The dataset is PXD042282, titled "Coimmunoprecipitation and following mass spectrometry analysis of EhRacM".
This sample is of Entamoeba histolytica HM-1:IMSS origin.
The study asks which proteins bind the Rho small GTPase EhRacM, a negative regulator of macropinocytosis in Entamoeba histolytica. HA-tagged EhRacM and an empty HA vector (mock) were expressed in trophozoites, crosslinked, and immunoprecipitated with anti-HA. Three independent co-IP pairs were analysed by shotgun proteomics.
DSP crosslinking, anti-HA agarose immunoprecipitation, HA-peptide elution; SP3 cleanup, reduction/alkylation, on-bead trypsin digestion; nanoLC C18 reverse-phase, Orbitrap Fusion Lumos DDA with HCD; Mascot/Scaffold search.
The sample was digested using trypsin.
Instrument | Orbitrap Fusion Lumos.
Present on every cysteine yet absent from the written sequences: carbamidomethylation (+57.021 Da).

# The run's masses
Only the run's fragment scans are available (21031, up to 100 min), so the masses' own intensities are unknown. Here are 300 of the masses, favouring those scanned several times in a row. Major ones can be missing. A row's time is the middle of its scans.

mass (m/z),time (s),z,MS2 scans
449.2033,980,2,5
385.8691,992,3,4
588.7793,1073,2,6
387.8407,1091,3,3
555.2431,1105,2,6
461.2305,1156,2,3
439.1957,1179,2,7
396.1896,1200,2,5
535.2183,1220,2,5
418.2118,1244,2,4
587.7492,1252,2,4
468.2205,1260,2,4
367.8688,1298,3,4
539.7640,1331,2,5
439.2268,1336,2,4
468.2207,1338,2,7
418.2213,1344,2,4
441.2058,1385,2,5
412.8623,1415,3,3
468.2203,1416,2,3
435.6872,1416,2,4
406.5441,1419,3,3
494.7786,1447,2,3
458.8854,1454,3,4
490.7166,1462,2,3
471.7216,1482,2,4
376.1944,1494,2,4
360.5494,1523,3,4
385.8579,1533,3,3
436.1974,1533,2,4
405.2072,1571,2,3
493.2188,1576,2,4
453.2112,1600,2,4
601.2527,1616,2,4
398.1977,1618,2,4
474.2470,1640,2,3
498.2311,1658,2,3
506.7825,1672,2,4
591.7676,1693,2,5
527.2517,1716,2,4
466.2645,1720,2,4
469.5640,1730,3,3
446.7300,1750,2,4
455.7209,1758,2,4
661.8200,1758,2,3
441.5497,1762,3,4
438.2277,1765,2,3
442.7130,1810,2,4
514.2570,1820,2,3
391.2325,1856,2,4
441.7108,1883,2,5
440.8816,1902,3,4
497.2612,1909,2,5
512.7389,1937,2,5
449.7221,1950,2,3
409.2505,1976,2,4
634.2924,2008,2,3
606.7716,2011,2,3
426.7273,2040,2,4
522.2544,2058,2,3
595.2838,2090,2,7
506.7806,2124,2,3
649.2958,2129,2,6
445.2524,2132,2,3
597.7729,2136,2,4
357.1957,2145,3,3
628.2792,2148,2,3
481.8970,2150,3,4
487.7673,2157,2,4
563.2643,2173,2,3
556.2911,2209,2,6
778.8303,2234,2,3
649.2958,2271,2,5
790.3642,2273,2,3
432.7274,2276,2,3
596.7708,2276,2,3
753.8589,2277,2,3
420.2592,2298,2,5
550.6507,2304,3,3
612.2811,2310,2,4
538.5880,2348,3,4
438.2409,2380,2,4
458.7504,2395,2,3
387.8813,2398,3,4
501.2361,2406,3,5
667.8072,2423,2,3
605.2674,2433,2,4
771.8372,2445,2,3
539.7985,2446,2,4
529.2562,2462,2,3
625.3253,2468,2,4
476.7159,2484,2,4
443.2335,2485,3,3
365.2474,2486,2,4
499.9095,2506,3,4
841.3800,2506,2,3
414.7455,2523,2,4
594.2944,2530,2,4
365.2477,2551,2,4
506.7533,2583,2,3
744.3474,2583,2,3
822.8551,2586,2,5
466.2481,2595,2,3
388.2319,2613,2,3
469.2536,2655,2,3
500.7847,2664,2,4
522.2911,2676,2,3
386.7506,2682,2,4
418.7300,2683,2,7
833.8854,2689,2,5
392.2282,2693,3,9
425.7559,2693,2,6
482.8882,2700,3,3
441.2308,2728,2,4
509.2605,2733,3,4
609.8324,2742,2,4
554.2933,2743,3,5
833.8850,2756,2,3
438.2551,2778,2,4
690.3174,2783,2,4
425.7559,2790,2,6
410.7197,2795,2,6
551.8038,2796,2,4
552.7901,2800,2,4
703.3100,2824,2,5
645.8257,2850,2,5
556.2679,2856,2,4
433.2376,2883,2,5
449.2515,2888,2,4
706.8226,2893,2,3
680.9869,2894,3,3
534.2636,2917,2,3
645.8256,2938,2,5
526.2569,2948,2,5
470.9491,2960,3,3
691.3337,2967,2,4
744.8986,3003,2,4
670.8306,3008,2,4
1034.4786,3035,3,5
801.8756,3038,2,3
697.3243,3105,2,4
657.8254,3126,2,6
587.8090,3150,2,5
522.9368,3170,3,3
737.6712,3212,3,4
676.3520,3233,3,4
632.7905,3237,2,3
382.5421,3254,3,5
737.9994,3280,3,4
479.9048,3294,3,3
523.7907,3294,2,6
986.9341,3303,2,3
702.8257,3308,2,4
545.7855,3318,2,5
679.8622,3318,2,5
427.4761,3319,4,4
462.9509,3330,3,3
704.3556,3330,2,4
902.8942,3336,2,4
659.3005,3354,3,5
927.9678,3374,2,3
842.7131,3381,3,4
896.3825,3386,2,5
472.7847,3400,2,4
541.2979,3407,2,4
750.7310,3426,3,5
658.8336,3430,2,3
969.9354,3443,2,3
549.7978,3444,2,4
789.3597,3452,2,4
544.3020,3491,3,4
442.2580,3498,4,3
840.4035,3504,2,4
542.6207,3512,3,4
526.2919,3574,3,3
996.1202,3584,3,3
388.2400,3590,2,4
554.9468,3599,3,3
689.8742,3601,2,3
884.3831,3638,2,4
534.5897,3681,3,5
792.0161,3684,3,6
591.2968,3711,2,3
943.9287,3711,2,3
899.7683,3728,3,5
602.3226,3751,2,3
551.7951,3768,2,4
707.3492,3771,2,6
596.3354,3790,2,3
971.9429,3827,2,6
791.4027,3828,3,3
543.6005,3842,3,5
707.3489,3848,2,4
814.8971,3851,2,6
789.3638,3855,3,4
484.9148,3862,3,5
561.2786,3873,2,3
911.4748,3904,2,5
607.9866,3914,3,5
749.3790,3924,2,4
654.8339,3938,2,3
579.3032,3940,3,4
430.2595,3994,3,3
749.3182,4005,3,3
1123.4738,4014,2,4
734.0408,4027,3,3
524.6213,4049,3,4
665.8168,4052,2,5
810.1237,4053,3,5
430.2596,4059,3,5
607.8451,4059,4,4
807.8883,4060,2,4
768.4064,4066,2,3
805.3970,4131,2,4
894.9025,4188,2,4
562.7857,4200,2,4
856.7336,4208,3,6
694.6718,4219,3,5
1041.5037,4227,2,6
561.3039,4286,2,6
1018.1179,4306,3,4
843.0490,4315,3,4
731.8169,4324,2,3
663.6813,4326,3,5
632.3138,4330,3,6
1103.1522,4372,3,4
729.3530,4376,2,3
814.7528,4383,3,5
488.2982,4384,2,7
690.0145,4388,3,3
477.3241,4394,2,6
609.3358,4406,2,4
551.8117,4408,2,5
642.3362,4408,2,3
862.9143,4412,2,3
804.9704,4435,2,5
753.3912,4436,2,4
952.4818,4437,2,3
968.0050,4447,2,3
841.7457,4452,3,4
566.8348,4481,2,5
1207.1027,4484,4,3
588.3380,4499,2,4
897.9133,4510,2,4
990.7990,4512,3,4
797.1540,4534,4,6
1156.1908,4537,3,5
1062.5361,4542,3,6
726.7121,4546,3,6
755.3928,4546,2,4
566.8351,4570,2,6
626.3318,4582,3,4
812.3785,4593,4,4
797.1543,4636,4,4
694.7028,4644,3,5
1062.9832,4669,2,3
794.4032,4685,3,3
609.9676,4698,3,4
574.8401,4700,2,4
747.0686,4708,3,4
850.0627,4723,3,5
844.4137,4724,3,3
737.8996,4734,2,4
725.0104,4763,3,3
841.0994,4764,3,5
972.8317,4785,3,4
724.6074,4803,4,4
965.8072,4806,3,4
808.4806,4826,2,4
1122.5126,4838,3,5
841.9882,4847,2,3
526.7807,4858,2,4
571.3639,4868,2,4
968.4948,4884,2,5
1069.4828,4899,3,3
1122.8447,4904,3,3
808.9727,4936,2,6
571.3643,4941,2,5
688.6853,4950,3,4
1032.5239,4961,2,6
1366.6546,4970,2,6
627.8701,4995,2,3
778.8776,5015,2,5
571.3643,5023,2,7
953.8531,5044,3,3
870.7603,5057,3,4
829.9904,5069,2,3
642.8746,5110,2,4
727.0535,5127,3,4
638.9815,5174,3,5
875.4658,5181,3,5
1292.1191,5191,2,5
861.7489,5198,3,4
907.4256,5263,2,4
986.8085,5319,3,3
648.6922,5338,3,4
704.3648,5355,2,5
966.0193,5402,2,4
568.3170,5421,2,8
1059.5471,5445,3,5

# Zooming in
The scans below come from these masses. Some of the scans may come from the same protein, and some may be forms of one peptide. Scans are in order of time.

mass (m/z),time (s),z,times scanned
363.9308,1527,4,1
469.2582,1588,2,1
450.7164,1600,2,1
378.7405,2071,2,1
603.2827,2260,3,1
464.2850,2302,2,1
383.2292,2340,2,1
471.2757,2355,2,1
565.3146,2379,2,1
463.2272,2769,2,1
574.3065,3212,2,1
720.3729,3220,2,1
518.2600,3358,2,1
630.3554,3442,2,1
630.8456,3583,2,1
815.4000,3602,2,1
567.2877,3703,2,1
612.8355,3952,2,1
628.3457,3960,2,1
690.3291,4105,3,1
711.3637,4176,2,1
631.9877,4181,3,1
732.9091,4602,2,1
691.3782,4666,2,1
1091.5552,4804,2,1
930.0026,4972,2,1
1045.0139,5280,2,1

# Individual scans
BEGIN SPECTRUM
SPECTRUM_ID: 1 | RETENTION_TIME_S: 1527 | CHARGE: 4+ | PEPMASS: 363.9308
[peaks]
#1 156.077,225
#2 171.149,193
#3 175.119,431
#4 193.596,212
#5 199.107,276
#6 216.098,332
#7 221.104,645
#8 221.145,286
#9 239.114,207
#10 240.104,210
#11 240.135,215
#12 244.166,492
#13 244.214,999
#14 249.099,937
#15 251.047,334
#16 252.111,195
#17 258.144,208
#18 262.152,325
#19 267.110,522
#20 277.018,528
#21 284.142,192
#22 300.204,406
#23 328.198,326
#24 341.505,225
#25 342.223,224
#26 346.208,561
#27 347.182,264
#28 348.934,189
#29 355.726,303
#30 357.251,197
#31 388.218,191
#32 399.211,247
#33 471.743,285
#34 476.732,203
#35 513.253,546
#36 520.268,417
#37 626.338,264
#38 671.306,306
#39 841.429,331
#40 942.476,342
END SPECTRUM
Likeliest peptide: FEHPTSQINHSR
Reliability: firm, 99%
Lower-ranked matches: nothing close
Source protein: Protein arginine N-methyltransferase (EHI_158560, C4M7H0)
Interpreted peaks: 513.253 y4; 175.119 y1; 520.268 y9++; 942.476 y8; 841.429 y7; 262.152 y2; 471.743 y8++; 347.182 y9+++; 626.338 y5; 399.211 y3

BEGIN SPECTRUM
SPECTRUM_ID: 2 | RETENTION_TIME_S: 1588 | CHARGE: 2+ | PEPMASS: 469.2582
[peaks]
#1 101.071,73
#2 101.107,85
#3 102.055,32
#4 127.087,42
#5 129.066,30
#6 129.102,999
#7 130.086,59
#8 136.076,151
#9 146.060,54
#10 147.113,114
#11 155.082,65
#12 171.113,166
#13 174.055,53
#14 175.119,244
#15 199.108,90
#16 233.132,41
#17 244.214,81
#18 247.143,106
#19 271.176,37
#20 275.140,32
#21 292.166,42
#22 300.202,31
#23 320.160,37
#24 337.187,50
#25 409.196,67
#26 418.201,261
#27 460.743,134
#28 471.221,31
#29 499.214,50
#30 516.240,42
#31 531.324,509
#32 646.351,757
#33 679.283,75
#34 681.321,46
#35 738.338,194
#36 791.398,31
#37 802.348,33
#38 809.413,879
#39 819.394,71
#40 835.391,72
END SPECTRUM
Likeliest peptide: KYDGSVIR
Reliability: firm, 99%
Lower-ranked matches: nothing close
Source protein: Coatomer alpha subunit, putative (EHI_088090, A0A8U0WPY0)
Interpreted peaks: 809.413 y7; 646.351 y6; 531.324 y5; 175.119 y1; 136.076 Y immonium; 460.743 precursor-NH3++; 101.107 a1; 292.166 b2; 271.176 y2-NH3; 275.140 b2-NH3; 791.398 y7-H2O

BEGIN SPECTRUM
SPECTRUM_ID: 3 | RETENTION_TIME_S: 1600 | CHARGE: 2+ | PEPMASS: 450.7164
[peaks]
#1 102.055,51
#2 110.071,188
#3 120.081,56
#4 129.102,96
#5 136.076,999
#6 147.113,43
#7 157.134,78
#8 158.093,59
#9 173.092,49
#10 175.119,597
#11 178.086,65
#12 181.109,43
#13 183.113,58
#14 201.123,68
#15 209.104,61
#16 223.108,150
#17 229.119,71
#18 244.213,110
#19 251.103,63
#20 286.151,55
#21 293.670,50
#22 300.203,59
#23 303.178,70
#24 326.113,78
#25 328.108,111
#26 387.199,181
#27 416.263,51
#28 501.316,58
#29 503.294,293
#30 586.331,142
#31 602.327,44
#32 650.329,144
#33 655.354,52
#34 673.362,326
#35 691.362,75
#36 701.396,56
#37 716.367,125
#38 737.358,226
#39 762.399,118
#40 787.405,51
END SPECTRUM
Likeliest peptide: YSM(+15.99)SLQR
Reliability: firm, 99%
Lower-ranked matches: nothing close
Source protein: Protein arginine N-methyltransferase (EHI_158560, C4M7H0)
Interpreted peaks: 136.076 Y immonium; 175.119 y1; 673.362 y6-CH4SO; 503.294 y4; 737.358 y6; 223.108 a2; 650.329 y5; 586.331 y5-CH4SO; 303.178 y2; 201.123 internal SL; 251.103 b2; 158.093 y1-NH3; 183.113 internal SL-H2O; 286.151 y2-NH3; 416.263 y3

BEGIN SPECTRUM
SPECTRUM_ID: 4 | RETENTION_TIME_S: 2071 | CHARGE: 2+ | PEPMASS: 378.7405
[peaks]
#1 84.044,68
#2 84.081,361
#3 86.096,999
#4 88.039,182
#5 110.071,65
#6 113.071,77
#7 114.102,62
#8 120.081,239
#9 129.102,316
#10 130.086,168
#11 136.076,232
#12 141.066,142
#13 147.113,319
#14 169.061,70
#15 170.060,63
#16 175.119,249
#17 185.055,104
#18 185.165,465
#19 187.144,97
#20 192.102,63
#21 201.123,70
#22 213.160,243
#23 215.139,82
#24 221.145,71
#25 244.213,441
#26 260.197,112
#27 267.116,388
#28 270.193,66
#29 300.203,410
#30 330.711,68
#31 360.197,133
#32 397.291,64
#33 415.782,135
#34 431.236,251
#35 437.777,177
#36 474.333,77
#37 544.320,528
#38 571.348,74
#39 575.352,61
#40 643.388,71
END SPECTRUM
Likeliest peptide: IVIAGAGR
Reliability: good, 90%
Lower-ranked matches: nothing close
Source protein: Protein arginine N-methyltransferase (EHI_158560, C4M7H0)
Interpreted peaks: 86.096 L/I immonium; 544.320 y6; 185.165 a2; 431.236 y5; 175.119 y1; 213.160 b2; 360.197 y4; 643.388 y7

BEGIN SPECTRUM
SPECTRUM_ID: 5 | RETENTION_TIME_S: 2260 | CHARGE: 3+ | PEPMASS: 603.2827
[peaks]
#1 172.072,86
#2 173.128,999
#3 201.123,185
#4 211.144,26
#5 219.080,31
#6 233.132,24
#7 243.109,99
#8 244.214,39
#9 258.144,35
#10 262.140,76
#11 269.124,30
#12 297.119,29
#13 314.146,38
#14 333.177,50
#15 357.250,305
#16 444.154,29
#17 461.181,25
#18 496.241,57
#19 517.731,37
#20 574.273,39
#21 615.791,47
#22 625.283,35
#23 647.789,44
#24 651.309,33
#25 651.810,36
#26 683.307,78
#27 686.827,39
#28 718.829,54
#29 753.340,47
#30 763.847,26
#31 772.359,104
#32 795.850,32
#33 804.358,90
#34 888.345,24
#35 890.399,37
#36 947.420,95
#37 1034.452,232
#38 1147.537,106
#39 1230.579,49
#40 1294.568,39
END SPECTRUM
Likeliest peptide: SLGNAAM(+15.99)ISGHQEYADK
Reliability: firm, 99%
Lower-ranked matches: nothing close
Source protein: Coatomer alpha subunit, putative (EHI_088090, A0A8U0WPY0)
Interpreted peaks: 173.128 a2; 1034.452 y9; 201.123 b2; 1147.537 y10; 772.359 y15-CH4SO++; 243.109 internal GNA; 947.420 y8; 804.358 y15++; 172.072 internal GN; 683.307 y12++; 262.140 y2; 496.241 y4; 718.829 y13++; 333.177 y3; 1230.579 y11-CH4SO; 753.340 y6; 615.791 y11-CH4SO++; 647.789 y11++; 1294.568 y11; 686.827 y13-CH4SO++; 574.273 y10++; 314.146 internal GNAA; 517.731 y9++; 890.399 y7; 651.810 y12-CH4SO++ iso1; 625.283 y5; 258.144 b3; 651.309 y12-CH4SO++; 795.850 y15-NH3++; 219.080 internal AM(+15.99)

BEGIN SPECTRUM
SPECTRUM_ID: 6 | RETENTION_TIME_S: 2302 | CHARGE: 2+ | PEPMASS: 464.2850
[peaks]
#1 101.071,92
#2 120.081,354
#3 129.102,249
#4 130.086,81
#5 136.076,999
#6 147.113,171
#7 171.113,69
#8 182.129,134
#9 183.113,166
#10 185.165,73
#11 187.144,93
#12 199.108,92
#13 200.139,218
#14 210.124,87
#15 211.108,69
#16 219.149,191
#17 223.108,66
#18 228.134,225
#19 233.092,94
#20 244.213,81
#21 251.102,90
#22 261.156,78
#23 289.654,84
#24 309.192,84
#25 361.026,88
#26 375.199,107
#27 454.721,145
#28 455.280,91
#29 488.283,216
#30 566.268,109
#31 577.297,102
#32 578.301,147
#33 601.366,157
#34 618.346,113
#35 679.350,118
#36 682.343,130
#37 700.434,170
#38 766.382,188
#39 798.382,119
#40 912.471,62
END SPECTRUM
Likeliest peptide: QVVILNNK
Reliability: firm, 99%
Lower-ranked matches: nothing close
Source protein: Coatomer alpha subunit, putative (EHI_088090, A0A8U0WPY0)
Interpreted peaks: 129.102 y1-H2O; 228.134 b2; 200.139 a2; 488.283 y4; 147.113 y1; 700.434 y6; 601.366 y5; 375.199 y3; 101.071 a1; 455.280 precursor-H2O++; 210.124 b2-H2O; 309.192 b3-H2O; 130.086 y1-NH3; 261.156 y2; 211.108 b2-NH3

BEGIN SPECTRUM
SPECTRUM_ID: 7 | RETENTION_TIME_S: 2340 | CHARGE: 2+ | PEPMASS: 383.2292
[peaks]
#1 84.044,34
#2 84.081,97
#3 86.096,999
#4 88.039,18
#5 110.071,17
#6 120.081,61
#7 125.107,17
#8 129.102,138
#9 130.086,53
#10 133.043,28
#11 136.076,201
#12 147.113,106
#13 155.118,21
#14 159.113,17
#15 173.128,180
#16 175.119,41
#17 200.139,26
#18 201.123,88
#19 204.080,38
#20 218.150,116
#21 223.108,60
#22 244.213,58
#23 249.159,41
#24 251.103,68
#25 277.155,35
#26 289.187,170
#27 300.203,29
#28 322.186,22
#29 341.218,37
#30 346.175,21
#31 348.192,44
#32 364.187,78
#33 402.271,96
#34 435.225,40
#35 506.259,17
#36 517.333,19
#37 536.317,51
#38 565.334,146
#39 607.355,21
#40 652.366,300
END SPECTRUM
Likeliest peptide: LSYLAAK
Reliability: firm, 99%
Lower-ranked matches: nothing close
Source protein: Coatomer alpha subunit, putative (EHI_088090, A0A8U0WPY0)
Interpreted peaks: 86.096 L/I immonium; 652.366 y6; 136.076 Y immonium; 173.128 a2; 289.187 y3; 565.334 y5; 129.102 y1-H2O; 218.150 y2; 147.113 y1; 84.081 K-NH3 immonium; 402.271 y4; 201.123 b2; 364.187 b3; 251.103 internal SY; 223.108 internal SY-CO; 130.086 y1-NH3; 348.192 internal YLA; 249.159 internal YL-CO; 435.225 internal SYLA; 277.155 internal YL; 200.139 y2-H2O; 346.175 b3-H2O

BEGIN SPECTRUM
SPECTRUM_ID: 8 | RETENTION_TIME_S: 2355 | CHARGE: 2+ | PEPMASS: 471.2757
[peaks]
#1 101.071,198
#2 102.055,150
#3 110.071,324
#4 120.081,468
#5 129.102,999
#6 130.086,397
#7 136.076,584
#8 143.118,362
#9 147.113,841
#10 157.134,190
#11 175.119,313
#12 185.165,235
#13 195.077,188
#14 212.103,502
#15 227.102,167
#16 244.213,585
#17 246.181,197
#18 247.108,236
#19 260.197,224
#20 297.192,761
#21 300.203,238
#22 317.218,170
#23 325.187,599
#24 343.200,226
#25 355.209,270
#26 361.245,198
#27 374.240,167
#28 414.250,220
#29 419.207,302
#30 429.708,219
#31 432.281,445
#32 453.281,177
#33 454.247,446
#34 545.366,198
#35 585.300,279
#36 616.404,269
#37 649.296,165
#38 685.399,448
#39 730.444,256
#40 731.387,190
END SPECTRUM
Likeliest peptide: NPNAIATLK
Reliability: firm, 99%
Lower-ranked matches: nothing close
Source protein: Protein arginine N-methyltransferase (EHI_158560, C4M7H0)
Interpreted peaks: 129.102 y1-H2O; 147.113 y1; 212.103 b2; 432.281 y4; 130.086 y1-NH3; 616.404 y6; 730.444 y7; 260.197 y2; 414.250 y8++; 361.245 y3; 545.366 y5; 195.077 b2-NH3

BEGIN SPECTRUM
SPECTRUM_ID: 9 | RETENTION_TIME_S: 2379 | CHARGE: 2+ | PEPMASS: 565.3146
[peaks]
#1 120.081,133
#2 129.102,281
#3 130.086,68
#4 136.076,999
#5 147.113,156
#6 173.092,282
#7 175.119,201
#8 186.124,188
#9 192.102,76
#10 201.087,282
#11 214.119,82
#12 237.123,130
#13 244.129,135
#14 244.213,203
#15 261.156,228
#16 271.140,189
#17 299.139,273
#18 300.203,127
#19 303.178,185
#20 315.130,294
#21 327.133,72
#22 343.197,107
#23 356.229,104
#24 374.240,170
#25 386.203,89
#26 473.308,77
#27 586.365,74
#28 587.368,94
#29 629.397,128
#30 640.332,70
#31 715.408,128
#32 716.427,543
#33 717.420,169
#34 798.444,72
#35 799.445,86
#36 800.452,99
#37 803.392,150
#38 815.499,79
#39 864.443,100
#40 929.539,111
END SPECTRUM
Likeliest peptide: AENVSGVVINK
Reliability: firm, 99%
Lower-ranked matches: nothing close
Source protein: Protein arginine N-methyltransferase (EHI_158560, C4M7H0)
Interpreted peaks: 716.427 y7; 315.130 b3; 173.092 a2; 201.087 b2; 129.102 y1-H2O; 261.156 y2; 374.240 y3; 147.113 y1; 244.129 y2-NH3; 629.397 y6; 929.539 y9; 343.197 internal VSGV; 356.229 y3-H2O; 815.499 y8; 473.308 y4; 130.086 y1-NH3

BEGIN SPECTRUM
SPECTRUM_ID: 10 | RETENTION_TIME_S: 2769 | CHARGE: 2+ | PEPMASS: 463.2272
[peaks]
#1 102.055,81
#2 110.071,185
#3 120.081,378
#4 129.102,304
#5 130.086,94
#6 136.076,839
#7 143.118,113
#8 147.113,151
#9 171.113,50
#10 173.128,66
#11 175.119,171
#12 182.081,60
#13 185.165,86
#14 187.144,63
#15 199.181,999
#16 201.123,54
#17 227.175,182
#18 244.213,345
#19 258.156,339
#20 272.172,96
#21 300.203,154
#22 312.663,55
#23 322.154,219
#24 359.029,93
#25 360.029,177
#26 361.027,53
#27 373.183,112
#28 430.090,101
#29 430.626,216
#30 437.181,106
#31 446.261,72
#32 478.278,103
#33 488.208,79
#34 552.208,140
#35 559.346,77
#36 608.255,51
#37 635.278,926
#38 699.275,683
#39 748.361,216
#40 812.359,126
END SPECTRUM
Likeliest peptide: IIFDDM(+15.99)R
Reliability: firm, 99%
Lower-ranked matches: nothing close
Source protein: Protein arginine N-methyltransferase (EHI_158560, C4M7H0)
Interpreted peaks: 199.181 a2; 635.278 y5-CH4SO; 699.275 y5; 120.081 F immonium; 258.156 y2-CH4SO; 322.154 y2; 748.361 y6-CH4SO; 227.175 b2; 175.119 y1; 552.208 y4; 812.359 y6; 373.183 y3-CH4SO; 437.181 y3; 488.208 y4-CH4SO

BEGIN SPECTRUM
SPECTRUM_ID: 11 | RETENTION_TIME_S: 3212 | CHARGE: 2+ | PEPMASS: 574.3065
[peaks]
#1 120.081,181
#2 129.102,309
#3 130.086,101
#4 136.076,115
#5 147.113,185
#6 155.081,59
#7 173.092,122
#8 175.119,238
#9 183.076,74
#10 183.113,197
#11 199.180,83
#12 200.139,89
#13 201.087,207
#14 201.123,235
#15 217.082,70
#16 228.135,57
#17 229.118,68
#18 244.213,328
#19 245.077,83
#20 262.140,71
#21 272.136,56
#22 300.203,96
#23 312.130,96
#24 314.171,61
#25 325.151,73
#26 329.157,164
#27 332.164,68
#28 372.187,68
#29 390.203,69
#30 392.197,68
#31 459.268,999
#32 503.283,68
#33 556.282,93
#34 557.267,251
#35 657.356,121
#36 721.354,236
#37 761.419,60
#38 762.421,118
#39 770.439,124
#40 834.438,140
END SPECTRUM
Likeliest peptide: EAIIM(+15.99)AIQDK
Reliability: firm, 99%
Lower-ranked matches: nothing close
Source protein: Protein arginine N-methyltransferase (EHI_158560, C4M7H0)
Interpreted peaks: 129.102 y1-H2O; 721.354 y6; 201.087 b2; 147.113 y1; 834.438 y7; 770.439 y7-CH4SO; 173.092 a2; 657.356 y6-CH4SO; 130.086 y1-NH3; 556.282 b5-H2O; 183.076 b2-H2O; 262.140 y2; 390.203 y3; 503.283 y4; 332.164 internal IM(+15.99)A; 372.187 y3-H2O; 314.171 b3

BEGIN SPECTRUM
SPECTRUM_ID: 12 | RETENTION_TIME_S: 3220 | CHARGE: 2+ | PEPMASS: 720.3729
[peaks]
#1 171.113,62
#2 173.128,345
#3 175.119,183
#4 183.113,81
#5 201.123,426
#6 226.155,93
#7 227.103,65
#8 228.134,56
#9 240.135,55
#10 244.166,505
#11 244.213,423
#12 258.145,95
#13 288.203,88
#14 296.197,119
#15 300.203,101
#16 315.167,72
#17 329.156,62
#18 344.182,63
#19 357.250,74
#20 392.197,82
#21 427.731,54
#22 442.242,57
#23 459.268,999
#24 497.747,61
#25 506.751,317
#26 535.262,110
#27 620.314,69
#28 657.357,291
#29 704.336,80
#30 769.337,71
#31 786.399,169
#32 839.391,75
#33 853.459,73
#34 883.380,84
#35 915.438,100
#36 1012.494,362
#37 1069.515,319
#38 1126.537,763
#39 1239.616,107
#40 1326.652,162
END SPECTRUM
Likeliest peptide: ISLGGPEEGNELPK
Reliability: firm, 99%
Lower-ranked matches: nothing close
Source protein: Iron hydrogenase, putative (EHI_159640, C4LX44)
Interpreted peaks: 1126.537 y11; 244.166 y2; 201.123 b2; 1012.494 y9; 173.128 a2; 1069.515 y10; 506.751 y9++; 657.357 y6; 786.399 y7; 1326.652 y13; 296.197 b3-H2O; 535.262 y10++; 1239.616 y12; 915.438 y8; 258.145 internal SLG; 226.155 y2-H2O; 183.113 b2-H2O; 357.250 y3; 315.167 internal SLGG; 620.314 y12++; 227.103 internal PE; 171.113 internal LG; 497.747 y9-H2O++; 228.134 internal LGG; 240.135 internal SLG-H2O

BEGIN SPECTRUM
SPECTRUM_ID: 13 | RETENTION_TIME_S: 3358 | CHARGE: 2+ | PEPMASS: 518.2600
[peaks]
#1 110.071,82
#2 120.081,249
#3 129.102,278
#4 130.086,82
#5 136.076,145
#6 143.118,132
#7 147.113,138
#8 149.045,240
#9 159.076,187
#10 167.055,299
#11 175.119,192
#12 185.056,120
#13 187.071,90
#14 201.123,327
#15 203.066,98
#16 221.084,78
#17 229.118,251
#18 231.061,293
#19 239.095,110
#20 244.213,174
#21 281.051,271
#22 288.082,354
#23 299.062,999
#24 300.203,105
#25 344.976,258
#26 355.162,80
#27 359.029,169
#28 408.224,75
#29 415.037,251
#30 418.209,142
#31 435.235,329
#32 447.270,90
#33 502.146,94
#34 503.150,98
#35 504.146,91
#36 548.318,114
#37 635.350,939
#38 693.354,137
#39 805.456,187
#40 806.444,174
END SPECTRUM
Likeliest peptide: DDGISIPYR
Reliability: firm, 99%
Lower-ranked matches: nothing close
Source protein: Protein arginine N-methyltransferase (EHI_158560, C4M7H0)
Interpreted peaks: 635.350 y5; 288.082 b3; 435.235 y3; 231.061 b2; 175.119 y1; 805.456 y7; 136.076 Y immonium; 418.209 y3-NH3; 548.318 y4; 203.066 a2

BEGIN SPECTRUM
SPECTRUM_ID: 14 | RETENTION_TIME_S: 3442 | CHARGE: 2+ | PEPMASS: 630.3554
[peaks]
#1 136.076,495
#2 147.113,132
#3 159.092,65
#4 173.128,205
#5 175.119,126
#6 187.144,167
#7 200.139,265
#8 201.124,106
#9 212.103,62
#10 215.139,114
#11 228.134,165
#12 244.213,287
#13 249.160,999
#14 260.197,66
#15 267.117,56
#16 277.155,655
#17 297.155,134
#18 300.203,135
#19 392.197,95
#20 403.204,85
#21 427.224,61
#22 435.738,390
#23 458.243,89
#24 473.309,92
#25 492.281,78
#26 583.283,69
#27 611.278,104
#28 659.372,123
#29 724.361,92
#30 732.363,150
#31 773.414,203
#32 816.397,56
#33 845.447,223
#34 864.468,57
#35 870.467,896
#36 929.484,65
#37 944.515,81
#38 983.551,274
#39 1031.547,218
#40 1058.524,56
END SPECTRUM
Likeliest peptide: YILPNGEGGVIK
Reliability: firm, 99%
Lower-ranked matches: nothing close
Source protein: Coatomer alpha subunit, putative (EHI_088090, A0A8U0WPY0)
Interpreted peaks: 249.160 a2; 870.467 y9; 277.155 b2; 136.076 Y immonium; 435.738 y9++; 983.551 y10; 773.414 y8; 147.113 y1; 659.372 y7; 473.309 y5; 492.281 y10++; 260.197 y2; 212.103 internal PN; 427.224 y9-NH3++

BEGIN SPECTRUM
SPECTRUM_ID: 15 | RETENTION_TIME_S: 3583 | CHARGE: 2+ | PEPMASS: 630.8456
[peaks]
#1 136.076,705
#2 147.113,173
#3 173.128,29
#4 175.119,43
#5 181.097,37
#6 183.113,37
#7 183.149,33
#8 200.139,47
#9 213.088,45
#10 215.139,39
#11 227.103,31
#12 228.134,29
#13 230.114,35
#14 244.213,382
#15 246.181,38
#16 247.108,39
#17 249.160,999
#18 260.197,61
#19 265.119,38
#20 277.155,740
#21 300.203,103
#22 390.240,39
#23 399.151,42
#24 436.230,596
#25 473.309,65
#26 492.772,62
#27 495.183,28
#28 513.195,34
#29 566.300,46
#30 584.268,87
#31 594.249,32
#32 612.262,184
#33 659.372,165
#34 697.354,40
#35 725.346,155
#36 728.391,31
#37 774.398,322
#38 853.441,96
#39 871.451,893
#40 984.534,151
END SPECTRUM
Relative to scan 14, the neutral mass is about 0.98 Da heavier. The peaks in common include that scan's b2, y1, y2, y5 and y7. Shifted by that mass, divided by the ion's charge: that scan's y8 to 774.398, y9 to 871.451, y9++ to 436.230, y10 to 984.534, y10++ to 492.772.
Likeliest peptide: YILPN(+0.98)GEGGVIK
Reliability: firm, 99%
Lower-ranked matches: nothing close
Source protein: Coatomer alpha subunit, putative (EHI_088090, A0A8U0WPY0)
Interpreted peaks: 249.160 a2; 871.451 y9; 277.155 b2; 136.076 Y immonium; 436.230 y9++; 774.398 y8; 147.113 y1; 659.372 y7; 984.534 y10; 853.441 y9-H2O; 473.309 y5; 492.772 y10++; 260.197 y2; 213.088 internal PN(+0.98); 399.151 internal PN(+0.98)GE; 390.240 b3; 513.195 internal PN(+0.98)GEGG

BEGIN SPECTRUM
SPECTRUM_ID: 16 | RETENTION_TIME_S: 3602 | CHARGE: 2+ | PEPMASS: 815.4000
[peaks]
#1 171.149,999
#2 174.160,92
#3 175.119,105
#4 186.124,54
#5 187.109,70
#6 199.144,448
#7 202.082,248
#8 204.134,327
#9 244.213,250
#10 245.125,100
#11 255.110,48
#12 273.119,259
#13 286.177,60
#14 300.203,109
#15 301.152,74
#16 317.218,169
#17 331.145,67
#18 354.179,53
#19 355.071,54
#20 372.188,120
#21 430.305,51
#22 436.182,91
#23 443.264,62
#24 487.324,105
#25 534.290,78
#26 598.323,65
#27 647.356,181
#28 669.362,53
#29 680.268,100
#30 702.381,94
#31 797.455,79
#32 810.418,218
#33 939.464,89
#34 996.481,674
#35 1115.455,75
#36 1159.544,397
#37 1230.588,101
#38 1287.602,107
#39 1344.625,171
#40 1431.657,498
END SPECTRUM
Likeliest peptide: VVSGGAYGEYCGLIGK
Reliability: firm, 99%
Lower-ranked matches: nothing close
Source protein: Coatomer alpha subunit, putative (EHI_088090, A0A8U0WPY0)
Interpreted peaks: 171.149 a2; 996.481 y9; 1431.657 y14; 199.144 b2; 1159.544 y10; 204.134 y2; 273.119 internal SGGA; 202.082 internal SGG; 810.418 y7; 647.356 y6; 1344.625 y13; 317.218 y3; 1287.602 y12; 487.324 y5; 1230.588 y11; 939.464 y8; 301.152 internal VSGG; 187.109 y2-NH3; 331.145 internal CGL; 286.177 b3; 186.124 y2-H2O; 430.305 y4

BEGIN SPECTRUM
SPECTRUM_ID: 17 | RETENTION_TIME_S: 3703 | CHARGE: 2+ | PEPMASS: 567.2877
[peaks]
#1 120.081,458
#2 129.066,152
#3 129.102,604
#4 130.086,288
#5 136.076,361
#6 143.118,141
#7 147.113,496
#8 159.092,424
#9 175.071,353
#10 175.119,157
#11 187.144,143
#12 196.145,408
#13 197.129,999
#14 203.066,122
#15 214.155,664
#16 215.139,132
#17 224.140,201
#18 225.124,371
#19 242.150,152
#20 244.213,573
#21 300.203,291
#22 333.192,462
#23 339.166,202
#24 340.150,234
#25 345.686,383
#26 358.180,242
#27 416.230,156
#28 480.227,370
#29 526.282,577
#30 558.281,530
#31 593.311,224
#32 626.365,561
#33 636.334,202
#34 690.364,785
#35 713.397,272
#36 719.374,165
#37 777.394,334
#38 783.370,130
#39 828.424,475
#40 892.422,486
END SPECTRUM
Likeliest peptide: QLDSPLM(+15.99)WK
Reliability: firm, 99%
Lower-ranked matches: nothing close
Source protein: Coatomer alpha subunit, putative (EHI_088090, A0A8U0WPY0)
Interpreted peaks: 690.364 y5; 214.155 a2; 129.102 y1-H2O; 626.365 y5-CH4SO; 558.281 precursor-H2O++; 147.113 y1; 892.422 y7; 828.424 y7-CH4SO; 333.192 y2; 159.092 W immonium; 345.686 y5++; 225.124 b2-NH3; 480.227 y3; 175.071 internal DS-CO; 777.394 y6; 130.086 y1-NH3; 713.397 y6-CH4SO; 358.180 internal PLM(+15.99); 340.150 b3-NH3; 593.311 y4; 339.166 b3-H2O; 636.334 b6-H2O; 224.140 b2-H2O; 416.230 y3-CH4SO; 242.150 b2; 783.370 b7-H2O; 203.066 internal DS

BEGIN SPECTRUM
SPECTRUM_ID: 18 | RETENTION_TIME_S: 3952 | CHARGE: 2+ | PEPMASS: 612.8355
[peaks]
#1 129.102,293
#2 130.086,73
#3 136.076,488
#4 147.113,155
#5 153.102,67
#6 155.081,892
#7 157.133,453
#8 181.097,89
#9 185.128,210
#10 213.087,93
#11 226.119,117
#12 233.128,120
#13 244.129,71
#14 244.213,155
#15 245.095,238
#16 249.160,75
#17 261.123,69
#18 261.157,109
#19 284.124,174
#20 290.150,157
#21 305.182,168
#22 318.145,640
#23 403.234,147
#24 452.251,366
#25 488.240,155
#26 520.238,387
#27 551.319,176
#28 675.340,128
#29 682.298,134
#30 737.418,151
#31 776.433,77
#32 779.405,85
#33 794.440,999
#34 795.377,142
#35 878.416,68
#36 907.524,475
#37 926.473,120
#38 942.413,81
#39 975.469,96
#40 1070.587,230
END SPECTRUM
Likeliest peptide: GPYLGSVVFGTK
Reliability: firm, 99%
Lower-ranked matches: nothing close
Source protein: Coatomer alpha subunit, putative (EHI_088090, A0A8U0WPY0)
Interpreted peaks: 794.440 y8; 155.081 b2; 318.145 b3; 136.076 Y immonium; 907.524 y9; 452.251 y4; 129.102 y1-H2O; 1070.587 y10; 551.319 y5; 305.182 y3; 290.150 a3; 147.113 y1; 737.418 y7; 403.234 internal VVFG; 233.128 internal PY-CO; 226.119 internal GSV-H2O; 776.433 y8-H2O; 130.086 y1-NH3; 244.129 internal GSV; 261.123 internal PY

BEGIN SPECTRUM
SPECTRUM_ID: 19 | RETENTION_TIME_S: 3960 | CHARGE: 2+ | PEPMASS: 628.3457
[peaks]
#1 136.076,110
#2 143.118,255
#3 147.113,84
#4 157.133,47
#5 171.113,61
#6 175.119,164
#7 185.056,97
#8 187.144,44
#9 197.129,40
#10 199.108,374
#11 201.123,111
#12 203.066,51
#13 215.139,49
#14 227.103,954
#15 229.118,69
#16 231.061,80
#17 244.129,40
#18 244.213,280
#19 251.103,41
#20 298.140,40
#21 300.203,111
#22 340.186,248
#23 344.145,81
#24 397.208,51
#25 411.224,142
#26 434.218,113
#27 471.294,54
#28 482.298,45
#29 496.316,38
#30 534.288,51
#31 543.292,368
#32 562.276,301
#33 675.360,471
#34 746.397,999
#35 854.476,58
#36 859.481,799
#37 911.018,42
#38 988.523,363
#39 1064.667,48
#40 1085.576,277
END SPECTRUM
Likeliest peptide: GLPEIALQCVR
Reliability: firm, 99%
Lower-ranked matches: nothing close
Source protein: Coatomer alpha subunit, putative (EHI_088090, A0A8U0WPY0)
Interpreted peaks: 746.397 y6; 227.103 internal PE; 859.481 y7; 675.360 y5; 199.108 internal PE-CO; 543.292 y9++; 988.523 y8; 562.276 y4; 1085.576 y9; 143.118 a2; 340.186 internal LPE; 175.119 y1; 411.224 internal PEIA; 434.218 y3; 171.113 b2; 397.208 b4; 534.288 y9-H2O++

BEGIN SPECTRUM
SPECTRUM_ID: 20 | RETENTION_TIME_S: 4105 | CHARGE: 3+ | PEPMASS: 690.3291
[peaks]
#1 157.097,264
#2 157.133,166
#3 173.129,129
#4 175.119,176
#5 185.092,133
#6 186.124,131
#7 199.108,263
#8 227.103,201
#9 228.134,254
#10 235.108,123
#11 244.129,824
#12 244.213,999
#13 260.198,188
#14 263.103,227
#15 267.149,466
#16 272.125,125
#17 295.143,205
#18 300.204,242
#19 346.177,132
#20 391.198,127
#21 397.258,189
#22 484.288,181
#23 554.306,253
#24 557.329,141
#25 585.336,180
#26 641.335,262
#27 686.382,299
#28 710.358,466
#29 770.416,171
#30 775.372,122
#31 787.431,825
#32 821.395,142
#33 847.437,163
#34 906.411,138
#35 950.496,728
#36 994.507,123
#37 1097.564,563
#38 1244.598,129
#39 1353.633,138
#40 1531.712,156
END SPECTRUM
Likeliest peptide: SGVFFGETM(+15.99)FYTTTSHLK
Reliability: firm, 99%
Lower-ranked matches: nothing close
Source protein: Coatomer alpha subunit, putative (EHI_088090, A0A8U0WPY0)
Interpreted peaks: 787.431 y7; 244.129 b3; 950.496 y8; 1097.564 y9; 267.149 internal FF-CO; 686.382 y6; 157.097 internal GV; 295.143 internal FF; 397.258 y3; 260.198 y2; 484.288 y4; 585.336 y5; 1531.712 y13; 1244.598 y10; 391.198 b4

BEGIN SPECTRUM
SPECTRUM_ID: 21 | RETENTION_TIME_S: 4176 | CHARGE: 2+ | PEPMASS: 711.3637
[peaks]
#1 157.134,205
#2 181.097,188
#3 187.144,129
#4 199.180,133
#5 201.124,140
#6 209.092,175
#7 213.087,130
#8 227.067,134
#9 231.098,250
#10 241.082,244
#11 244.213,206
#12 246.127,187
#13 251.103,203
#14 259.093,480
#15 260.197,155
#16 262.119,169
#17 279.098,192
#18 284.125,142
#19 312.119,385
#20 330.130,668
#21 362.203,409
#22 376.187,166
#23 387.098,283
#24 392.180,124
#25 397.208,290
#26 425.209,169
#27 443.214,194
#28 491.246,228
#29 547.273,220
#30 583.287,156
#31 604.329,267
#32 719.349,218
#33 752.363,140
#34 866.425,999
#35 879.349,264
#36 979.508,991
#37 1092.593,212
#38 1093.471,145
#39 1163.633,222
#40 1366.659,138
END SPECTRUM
Likeliest peptide: EEAIIFDIESQK
Reliability: firm, 99%
Lower-ranked matches: nothing close
Source protein: Coatomer alpha subunit, putative (EHI_088090, A0A8U0WPY0)
Interpreted peaks: 866.425 y7; 979.508 y8; 330.130 b3; 259.093 b2; 362.203 y3; 312.119 b3-H2O; 604.329 y5; 231.098 a2; 241.082 b2-H2O; 491.246 y4; 1163.633 y10; 1092.593 y9; 443.214 b4; 376.187 internal IFD

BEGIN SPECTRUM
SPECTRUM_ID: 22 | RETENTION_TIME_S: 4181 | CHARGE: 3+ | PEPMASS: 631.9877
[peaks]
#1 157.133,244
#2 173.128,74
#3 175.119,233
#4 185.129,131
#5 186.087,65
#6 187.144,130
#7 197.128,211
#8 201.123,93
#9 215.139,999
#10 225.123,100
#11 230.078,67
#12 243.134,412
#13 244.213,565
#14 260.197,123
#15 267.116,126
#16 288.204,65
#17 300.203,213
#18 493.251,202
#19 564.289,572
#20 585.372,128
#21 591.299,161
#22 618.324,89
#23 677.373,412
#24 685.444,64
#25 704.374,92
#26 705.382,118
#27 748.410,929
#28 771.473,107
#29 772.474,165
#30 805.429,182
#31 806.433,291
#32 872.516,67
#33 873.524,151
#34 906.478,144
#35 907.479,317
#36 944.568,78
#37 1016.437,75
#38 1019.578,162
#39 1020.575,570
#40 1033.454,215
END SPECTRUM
Likeliest peptide: NKDFLENDGIAIANGFR
Reliability: good, 90%
Lower-ranked matches: nothing close
Source protein: Iron hydrogenase, putative (EHI_159640, C4LX44)
Interpreted peaks: 748.410 y7; 564.289 y5; 677.373 y6; 175.119 y1; 1033.454 b9; 493.251 y4; 618.324 b5; 1016.437 b9-NH3

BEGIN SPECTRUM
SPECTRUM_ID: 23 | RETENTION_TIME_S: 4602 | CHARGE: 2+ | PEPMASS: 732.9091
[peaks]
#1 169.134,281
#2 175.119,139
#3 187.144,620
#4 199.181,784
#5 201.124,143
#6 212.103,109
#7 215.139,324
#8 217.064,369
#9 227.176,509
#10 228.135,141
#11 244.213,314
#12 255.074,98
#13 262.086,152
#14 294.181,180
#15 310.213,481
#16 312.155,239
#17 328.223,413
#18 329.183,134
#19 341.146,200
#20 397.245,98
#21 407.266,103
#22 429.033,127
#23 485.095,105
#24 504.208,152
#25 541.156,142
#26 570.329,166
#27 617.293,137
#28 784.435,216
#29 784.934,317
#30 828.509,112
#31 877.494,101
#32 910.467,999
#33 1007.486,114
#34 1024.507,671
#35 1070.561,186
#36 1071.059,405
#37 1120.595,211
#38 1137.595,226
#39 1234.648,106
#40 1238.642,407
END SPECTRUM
Likeliest peptide: LLTINPNEYLFK
Reliability: firm, 99%
Lower-ranked matches: nothing close
Source protein: Coatomer alpha subunit, putative (EHI_088090, A0A8U0WPY0)
Interpreted peaks: 910.467 y7; 199.181 a2; 1024.507 y8; 187.144 internal LT-CO; 227.176 b2; 310.213 b3-H2O; 328.223 b3; 1238.642 y10; 215.139 internal LT; 1137.595 y9; 341.146 internal PNE; 294.181 y2; 570.329 y4; 504.208 internal PNEY; 228.135 internal IN; 617.293 internal PNEYL; 329.183 internal TIN; 1007.486 y8-NH3; 212.103 internal NP; 407.266 y3

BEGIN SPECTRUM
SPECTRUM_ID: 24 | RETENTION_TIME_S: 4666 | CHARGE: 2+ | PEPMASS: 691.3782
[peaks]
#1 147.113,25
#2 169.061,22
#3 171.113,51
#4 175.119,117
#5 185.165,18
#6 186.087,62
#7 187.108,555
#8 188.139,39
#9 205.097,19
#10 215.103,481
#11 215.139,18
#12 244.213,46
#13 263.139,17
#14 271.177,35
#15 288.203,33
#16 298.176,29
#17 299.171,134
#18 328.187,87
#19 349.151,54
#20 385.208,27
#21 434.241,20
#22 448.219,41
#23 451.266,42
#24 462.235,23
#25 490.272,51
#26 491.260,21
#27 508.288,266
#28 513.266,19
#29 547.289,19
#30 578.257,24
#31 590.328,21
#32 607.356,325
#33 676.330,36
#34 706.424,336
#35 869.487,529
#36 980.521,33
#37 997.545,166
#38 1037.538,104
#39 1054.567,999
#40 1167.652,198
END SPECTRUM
Likeliest peptide: DVIGQYVVGYLR
Reliability: firm, 99%
Lower-ranked matches: nothing close
Source protein: Coatomer alpha subunit, putative (EHI_088090, A0A8U0WPY0)
Interpreted peaks: 1054.567 y9; 187.108 a2; 869.487 y7; 215.103 b2; 706.424 y6; 607.356 y5; 508.288 y4; 1167.652 y10; 997.545 y8; 299.171 internal IGQ; 175.119 y1; 1037.538 y9-NH3; 328.187 b3; 186.087 internal GQ; 349.151 internal GQY; 171.113 internal IG; 451.266 y3; 448.219 internal GQYV; 676.330 b6; 271.177 y2-NH3; 288.203 y2; 980.521 y8-NH3; 385.208 b4; 462.235 internal IGQY; 590.328 y5-NH3; 491.260 y4-NH3; 434.241 y3-NH3; 513.266 b5; 263.139 internal YV

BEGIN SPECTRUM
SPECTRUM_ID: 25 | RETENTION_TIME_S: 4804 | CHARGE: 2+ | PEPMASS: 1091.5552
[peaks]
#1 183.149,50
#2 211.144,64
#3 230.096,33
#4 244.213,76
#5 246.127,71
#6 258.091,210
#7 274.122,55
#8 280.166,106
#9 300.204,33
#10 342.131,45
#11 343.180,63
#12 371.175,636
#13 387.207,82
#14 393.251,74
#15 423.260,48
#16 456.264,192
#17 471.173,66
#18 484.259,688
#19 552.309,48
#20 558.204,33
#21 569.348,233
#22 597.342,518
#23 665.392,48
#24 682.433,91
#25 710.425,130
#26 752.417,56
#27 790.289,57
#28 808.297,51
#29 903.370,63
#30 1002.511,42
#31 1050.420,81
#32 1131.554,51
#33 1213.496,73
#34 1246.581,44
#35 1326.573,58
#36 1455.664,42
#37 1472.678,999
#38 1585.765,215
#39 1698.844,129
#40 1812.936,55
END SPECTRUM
Likeliest peptide: LPCIIIPEDESYSIEYIK
Reliability: firm, 99%
Lower-ranked matches: nothing close
Source protein: Protein arginine N-methyltransferase (EHI_158560, C4M7H0)
Interpreted peaks: 1472.678 y12; 484.259 b4; 371.175 b3; 597.342 b5; 569.348 a5; 1585.765 y13; 258.091 internal PC; 456.264 a4; 710.425 b6; 1698.844 y14; 682.433 a6; 387.207 internal CII; 246.127 internal CI-CO; 471.173 internal PEDE; 211.144 b2; 343.180 a3; 752.417 y6; 274.122 internal CI; 1131.554 y9; 183.149 a2; 423.260 y3; 665.392 y5; 342.131 internal PED; 1246.581 y10; 1002.511 y8; 1455.664 y12-NH3; 558.204 internal PEDES; 230.096 internal PC-CO

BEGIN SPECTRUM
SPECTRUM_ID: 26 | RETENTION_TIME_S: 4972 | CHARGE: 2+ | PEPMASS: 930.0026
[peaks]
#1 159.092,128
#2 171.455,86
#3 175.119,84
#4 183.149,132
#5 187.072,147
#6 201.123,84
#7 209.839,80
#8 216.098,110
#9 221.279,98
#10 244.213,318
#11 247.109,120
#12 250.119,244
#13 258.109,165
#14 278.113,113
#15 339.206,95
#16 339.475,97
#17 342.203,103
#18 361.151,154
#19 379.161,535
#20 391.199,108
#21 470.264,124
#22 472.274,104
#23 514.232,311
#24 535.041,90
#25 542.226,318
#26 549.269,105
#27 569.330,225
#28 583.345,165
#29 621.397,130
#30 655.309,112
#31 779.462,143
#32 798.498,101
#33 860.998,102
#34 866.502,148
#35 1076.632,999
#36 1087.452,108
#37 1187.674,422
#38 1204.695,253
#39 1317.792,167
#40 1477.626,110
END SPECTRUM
Likeliest peptide: YTNYIQPISSALLFTK
Reliability: good, 90%
Lower-ranked matches: nothing close
Source protein: Protein arginine N-methyltransferase (EHI_158560, C4M7H0)
Interpreted peaks: 1076.632 y10; 379.161 b3; 1187.674 y11-NH3; 542.226 b4; 514.232 a4; 1204.695 y11; 250.119 internal NY-CO; 569.330 internal PISSAL; 361.151 b3-H2O; 866.502 y8; 779.462 y7; 621.397 y5; 247.109 b2-H2O; 278.113 internal NY; 655.309 b5; 216.098 internal TN; 391.199 internal NYI; 339.206 internal IQP; 201.123 internal IS

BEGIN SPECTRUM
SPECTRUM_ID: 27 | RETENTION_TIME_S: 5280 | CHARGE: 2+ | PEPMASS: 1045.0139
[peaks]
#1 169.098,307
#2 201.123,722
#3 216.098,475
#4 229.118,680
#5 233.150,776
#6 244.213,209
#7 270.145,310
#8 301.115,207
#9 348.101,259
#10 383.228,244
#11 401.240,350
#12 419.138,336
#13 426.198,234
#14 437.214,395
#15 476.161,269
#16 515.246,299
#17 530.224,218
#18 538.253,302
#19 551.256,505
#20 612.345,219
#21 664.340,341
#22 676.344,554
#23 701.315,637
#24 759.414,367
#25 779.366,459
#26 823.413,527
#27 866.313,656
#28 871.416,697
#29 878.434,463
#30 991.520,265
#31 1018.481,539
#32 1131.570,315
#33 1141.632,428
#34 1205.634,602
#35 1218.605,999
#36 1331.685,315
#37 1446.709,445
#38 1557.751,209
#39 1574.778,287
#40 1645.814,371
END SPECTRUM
Likeliest peptide: DLSQAQDISLFGIYDEFK
Reliability: firm, 99%
Lower-ranked matches: nothing close
Source protein: Iron hydrogenase, putative (EHI_159640, C4LX44)
Interpreted peaks: 1218.605 b11; 201.123 a2; 871.416 b8; 229.118 b2; 701.315 y5; 1018.481 y8; 823.413 y14++; 216.098 internal SQ; 878.434 y15-H2O++; 779.366 y13-NH3++; 1446.709 y12; 1645.814 y14; 1131.570 y9; 1331.685 y11; 538.253 y4; 515.246 b5; 1574.778 y13; 426.198 b4-H2O; 1557.751 y13-NH3

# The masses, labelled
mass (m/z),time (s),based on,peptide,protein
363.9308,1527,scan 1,FEHPTSQINHSR,Protein arginine N-methyltransferase (C4M7H0)
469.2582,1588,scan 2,KYDGSVIR,"Coatomer alpha subunit, putative (A0A8U0WPY0)"
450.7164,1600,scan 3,YSM(+15.99)SLQR,Protein arginine N-methyltransferase (C4M7H0)
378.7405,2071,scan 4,IVIAGAGR,Protein arginine N-methyltransferase (C4M7H0)
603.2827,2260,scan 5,SLGNAAM(+15.99)ISGHQEYADK,"Coatomer alpha subunit, putative (A0A8U0WPY0)"
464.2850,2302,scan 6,QVVILNNK,"Coatomer alpha subunit, putative (A0A8U0WPY0)"
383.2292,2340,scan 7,LSYLAAK,"Coatomer alpha subunit, putative (A0A8U0WPY0)"
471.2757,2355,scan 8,NPNAIATLK,Protein arginine N-methyltransferase (C4M7H0)
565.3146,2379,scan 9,AENVSGVVINK,Protein arginine N-methyltransferase (C4M7H0)
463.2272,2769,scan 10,IIFDDM(+15.99)R,Protein arginine N-methyltransferase (C4M7H0)
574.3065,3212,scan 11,EAIIM(+15.99)AIQDK,Protein arginine N-methyltransferase (C4M7H0)
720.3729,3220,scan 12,ISLGGPEEGNELPK,"Iron hydrogenase, putative (C4LX44)"
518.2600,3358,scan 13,DDGISIPYR,Protein arginine N-methyltransferase (C4M7H0)
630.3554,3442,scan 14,YILPNGEGGVIK,"Coatomer alpha subunit, putative (A0A8U0WPY0)"
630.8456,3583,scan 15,YILPN(+0.98)GEGGVIK,"Coatomer alpha subunit, putative (A0A8U0WPY0)"
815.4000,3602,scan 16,VVSGGAYGEYCGLIGK,"Coatomer alpha subunit, putative (A0A8U0WPY0)"
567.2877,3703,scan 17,QLDSPLM(+15.99)WK,"Coatomer alpha subunit, putative (A0A8U0WPY0)"
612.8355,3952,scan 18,GPYLGSVVFGTK,"Coatomer alpha subunit, putative (A0A8U0WPY0)"
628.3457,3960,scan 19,GLPEIALQCVR,"Coatomer alpha subunit, putative (A0A8U0WPY0)"
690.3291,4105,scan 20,SGVFFGETM(+15.99)FYTTTSHLK,"Coatomer alpha subunit, putative (A0A8U0WPY0)"
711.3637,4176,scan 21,EEAIIFDIESQK,"Coatomer alpha subunit, putative (A0A8U0WPY0)"
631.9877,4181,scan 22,NKDFLENDGIAIANGFR,"Iron hydrogenase, putative (C4LX44)"
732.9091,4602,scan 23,LLTINPNEYLFK,"Coatomer alpha subunit, putative (A0A8U0WPY0)"
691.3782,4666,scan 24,DVIGQYVVGYLR,"Coatomer alpha subunit, putative (A0A8U0WPY0)"
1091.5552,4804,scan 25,LPCIIIPEDESYSIEYIK,Protein arginine N-methyltransferase (C4M7H0)
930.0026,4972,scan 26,YTNYIQPISSALLFTK,Protein arginine N-methyltransferase (C4M7H0)
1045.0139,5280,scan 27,DLSQAQDISLFGIYDEFK,"Iron hydrogenase, putative (C4LX44)"

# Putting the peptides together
- Scans 1, 3, 4, 8, 9, 10, 11, 13, 25 and 26: 10 peptides of Protein arginine N-methyltransferase (EHI_158560, C4M7H0). These scans cover residues 100-117, 178-188, 289-298, 313-320, 348-356, 369-375, 414-438, 469-480 and 578-584 of its 586 residues.
- Scans 2, 5, 6, 7, 14, 15, 16, 17, 18, 19, 20, 21, 23 and 24: 13 peptides of Coatomer alpha subunit, putative (EHI_088090, A0A8U0WPY0). These scans cover residues 417-424, 438-461, 474-489, 491-498, 513-542, 569-580, 599-610, 613-623, 647-672 and 737-743 of its 795 residues.
- Scans 12, 22 and 27: 3 peptides of Iron hydrogenase, putative (EHI_159640, C4LX44). These scans cover residues 40-53, 141-158 and 290-306 of its 398 residues.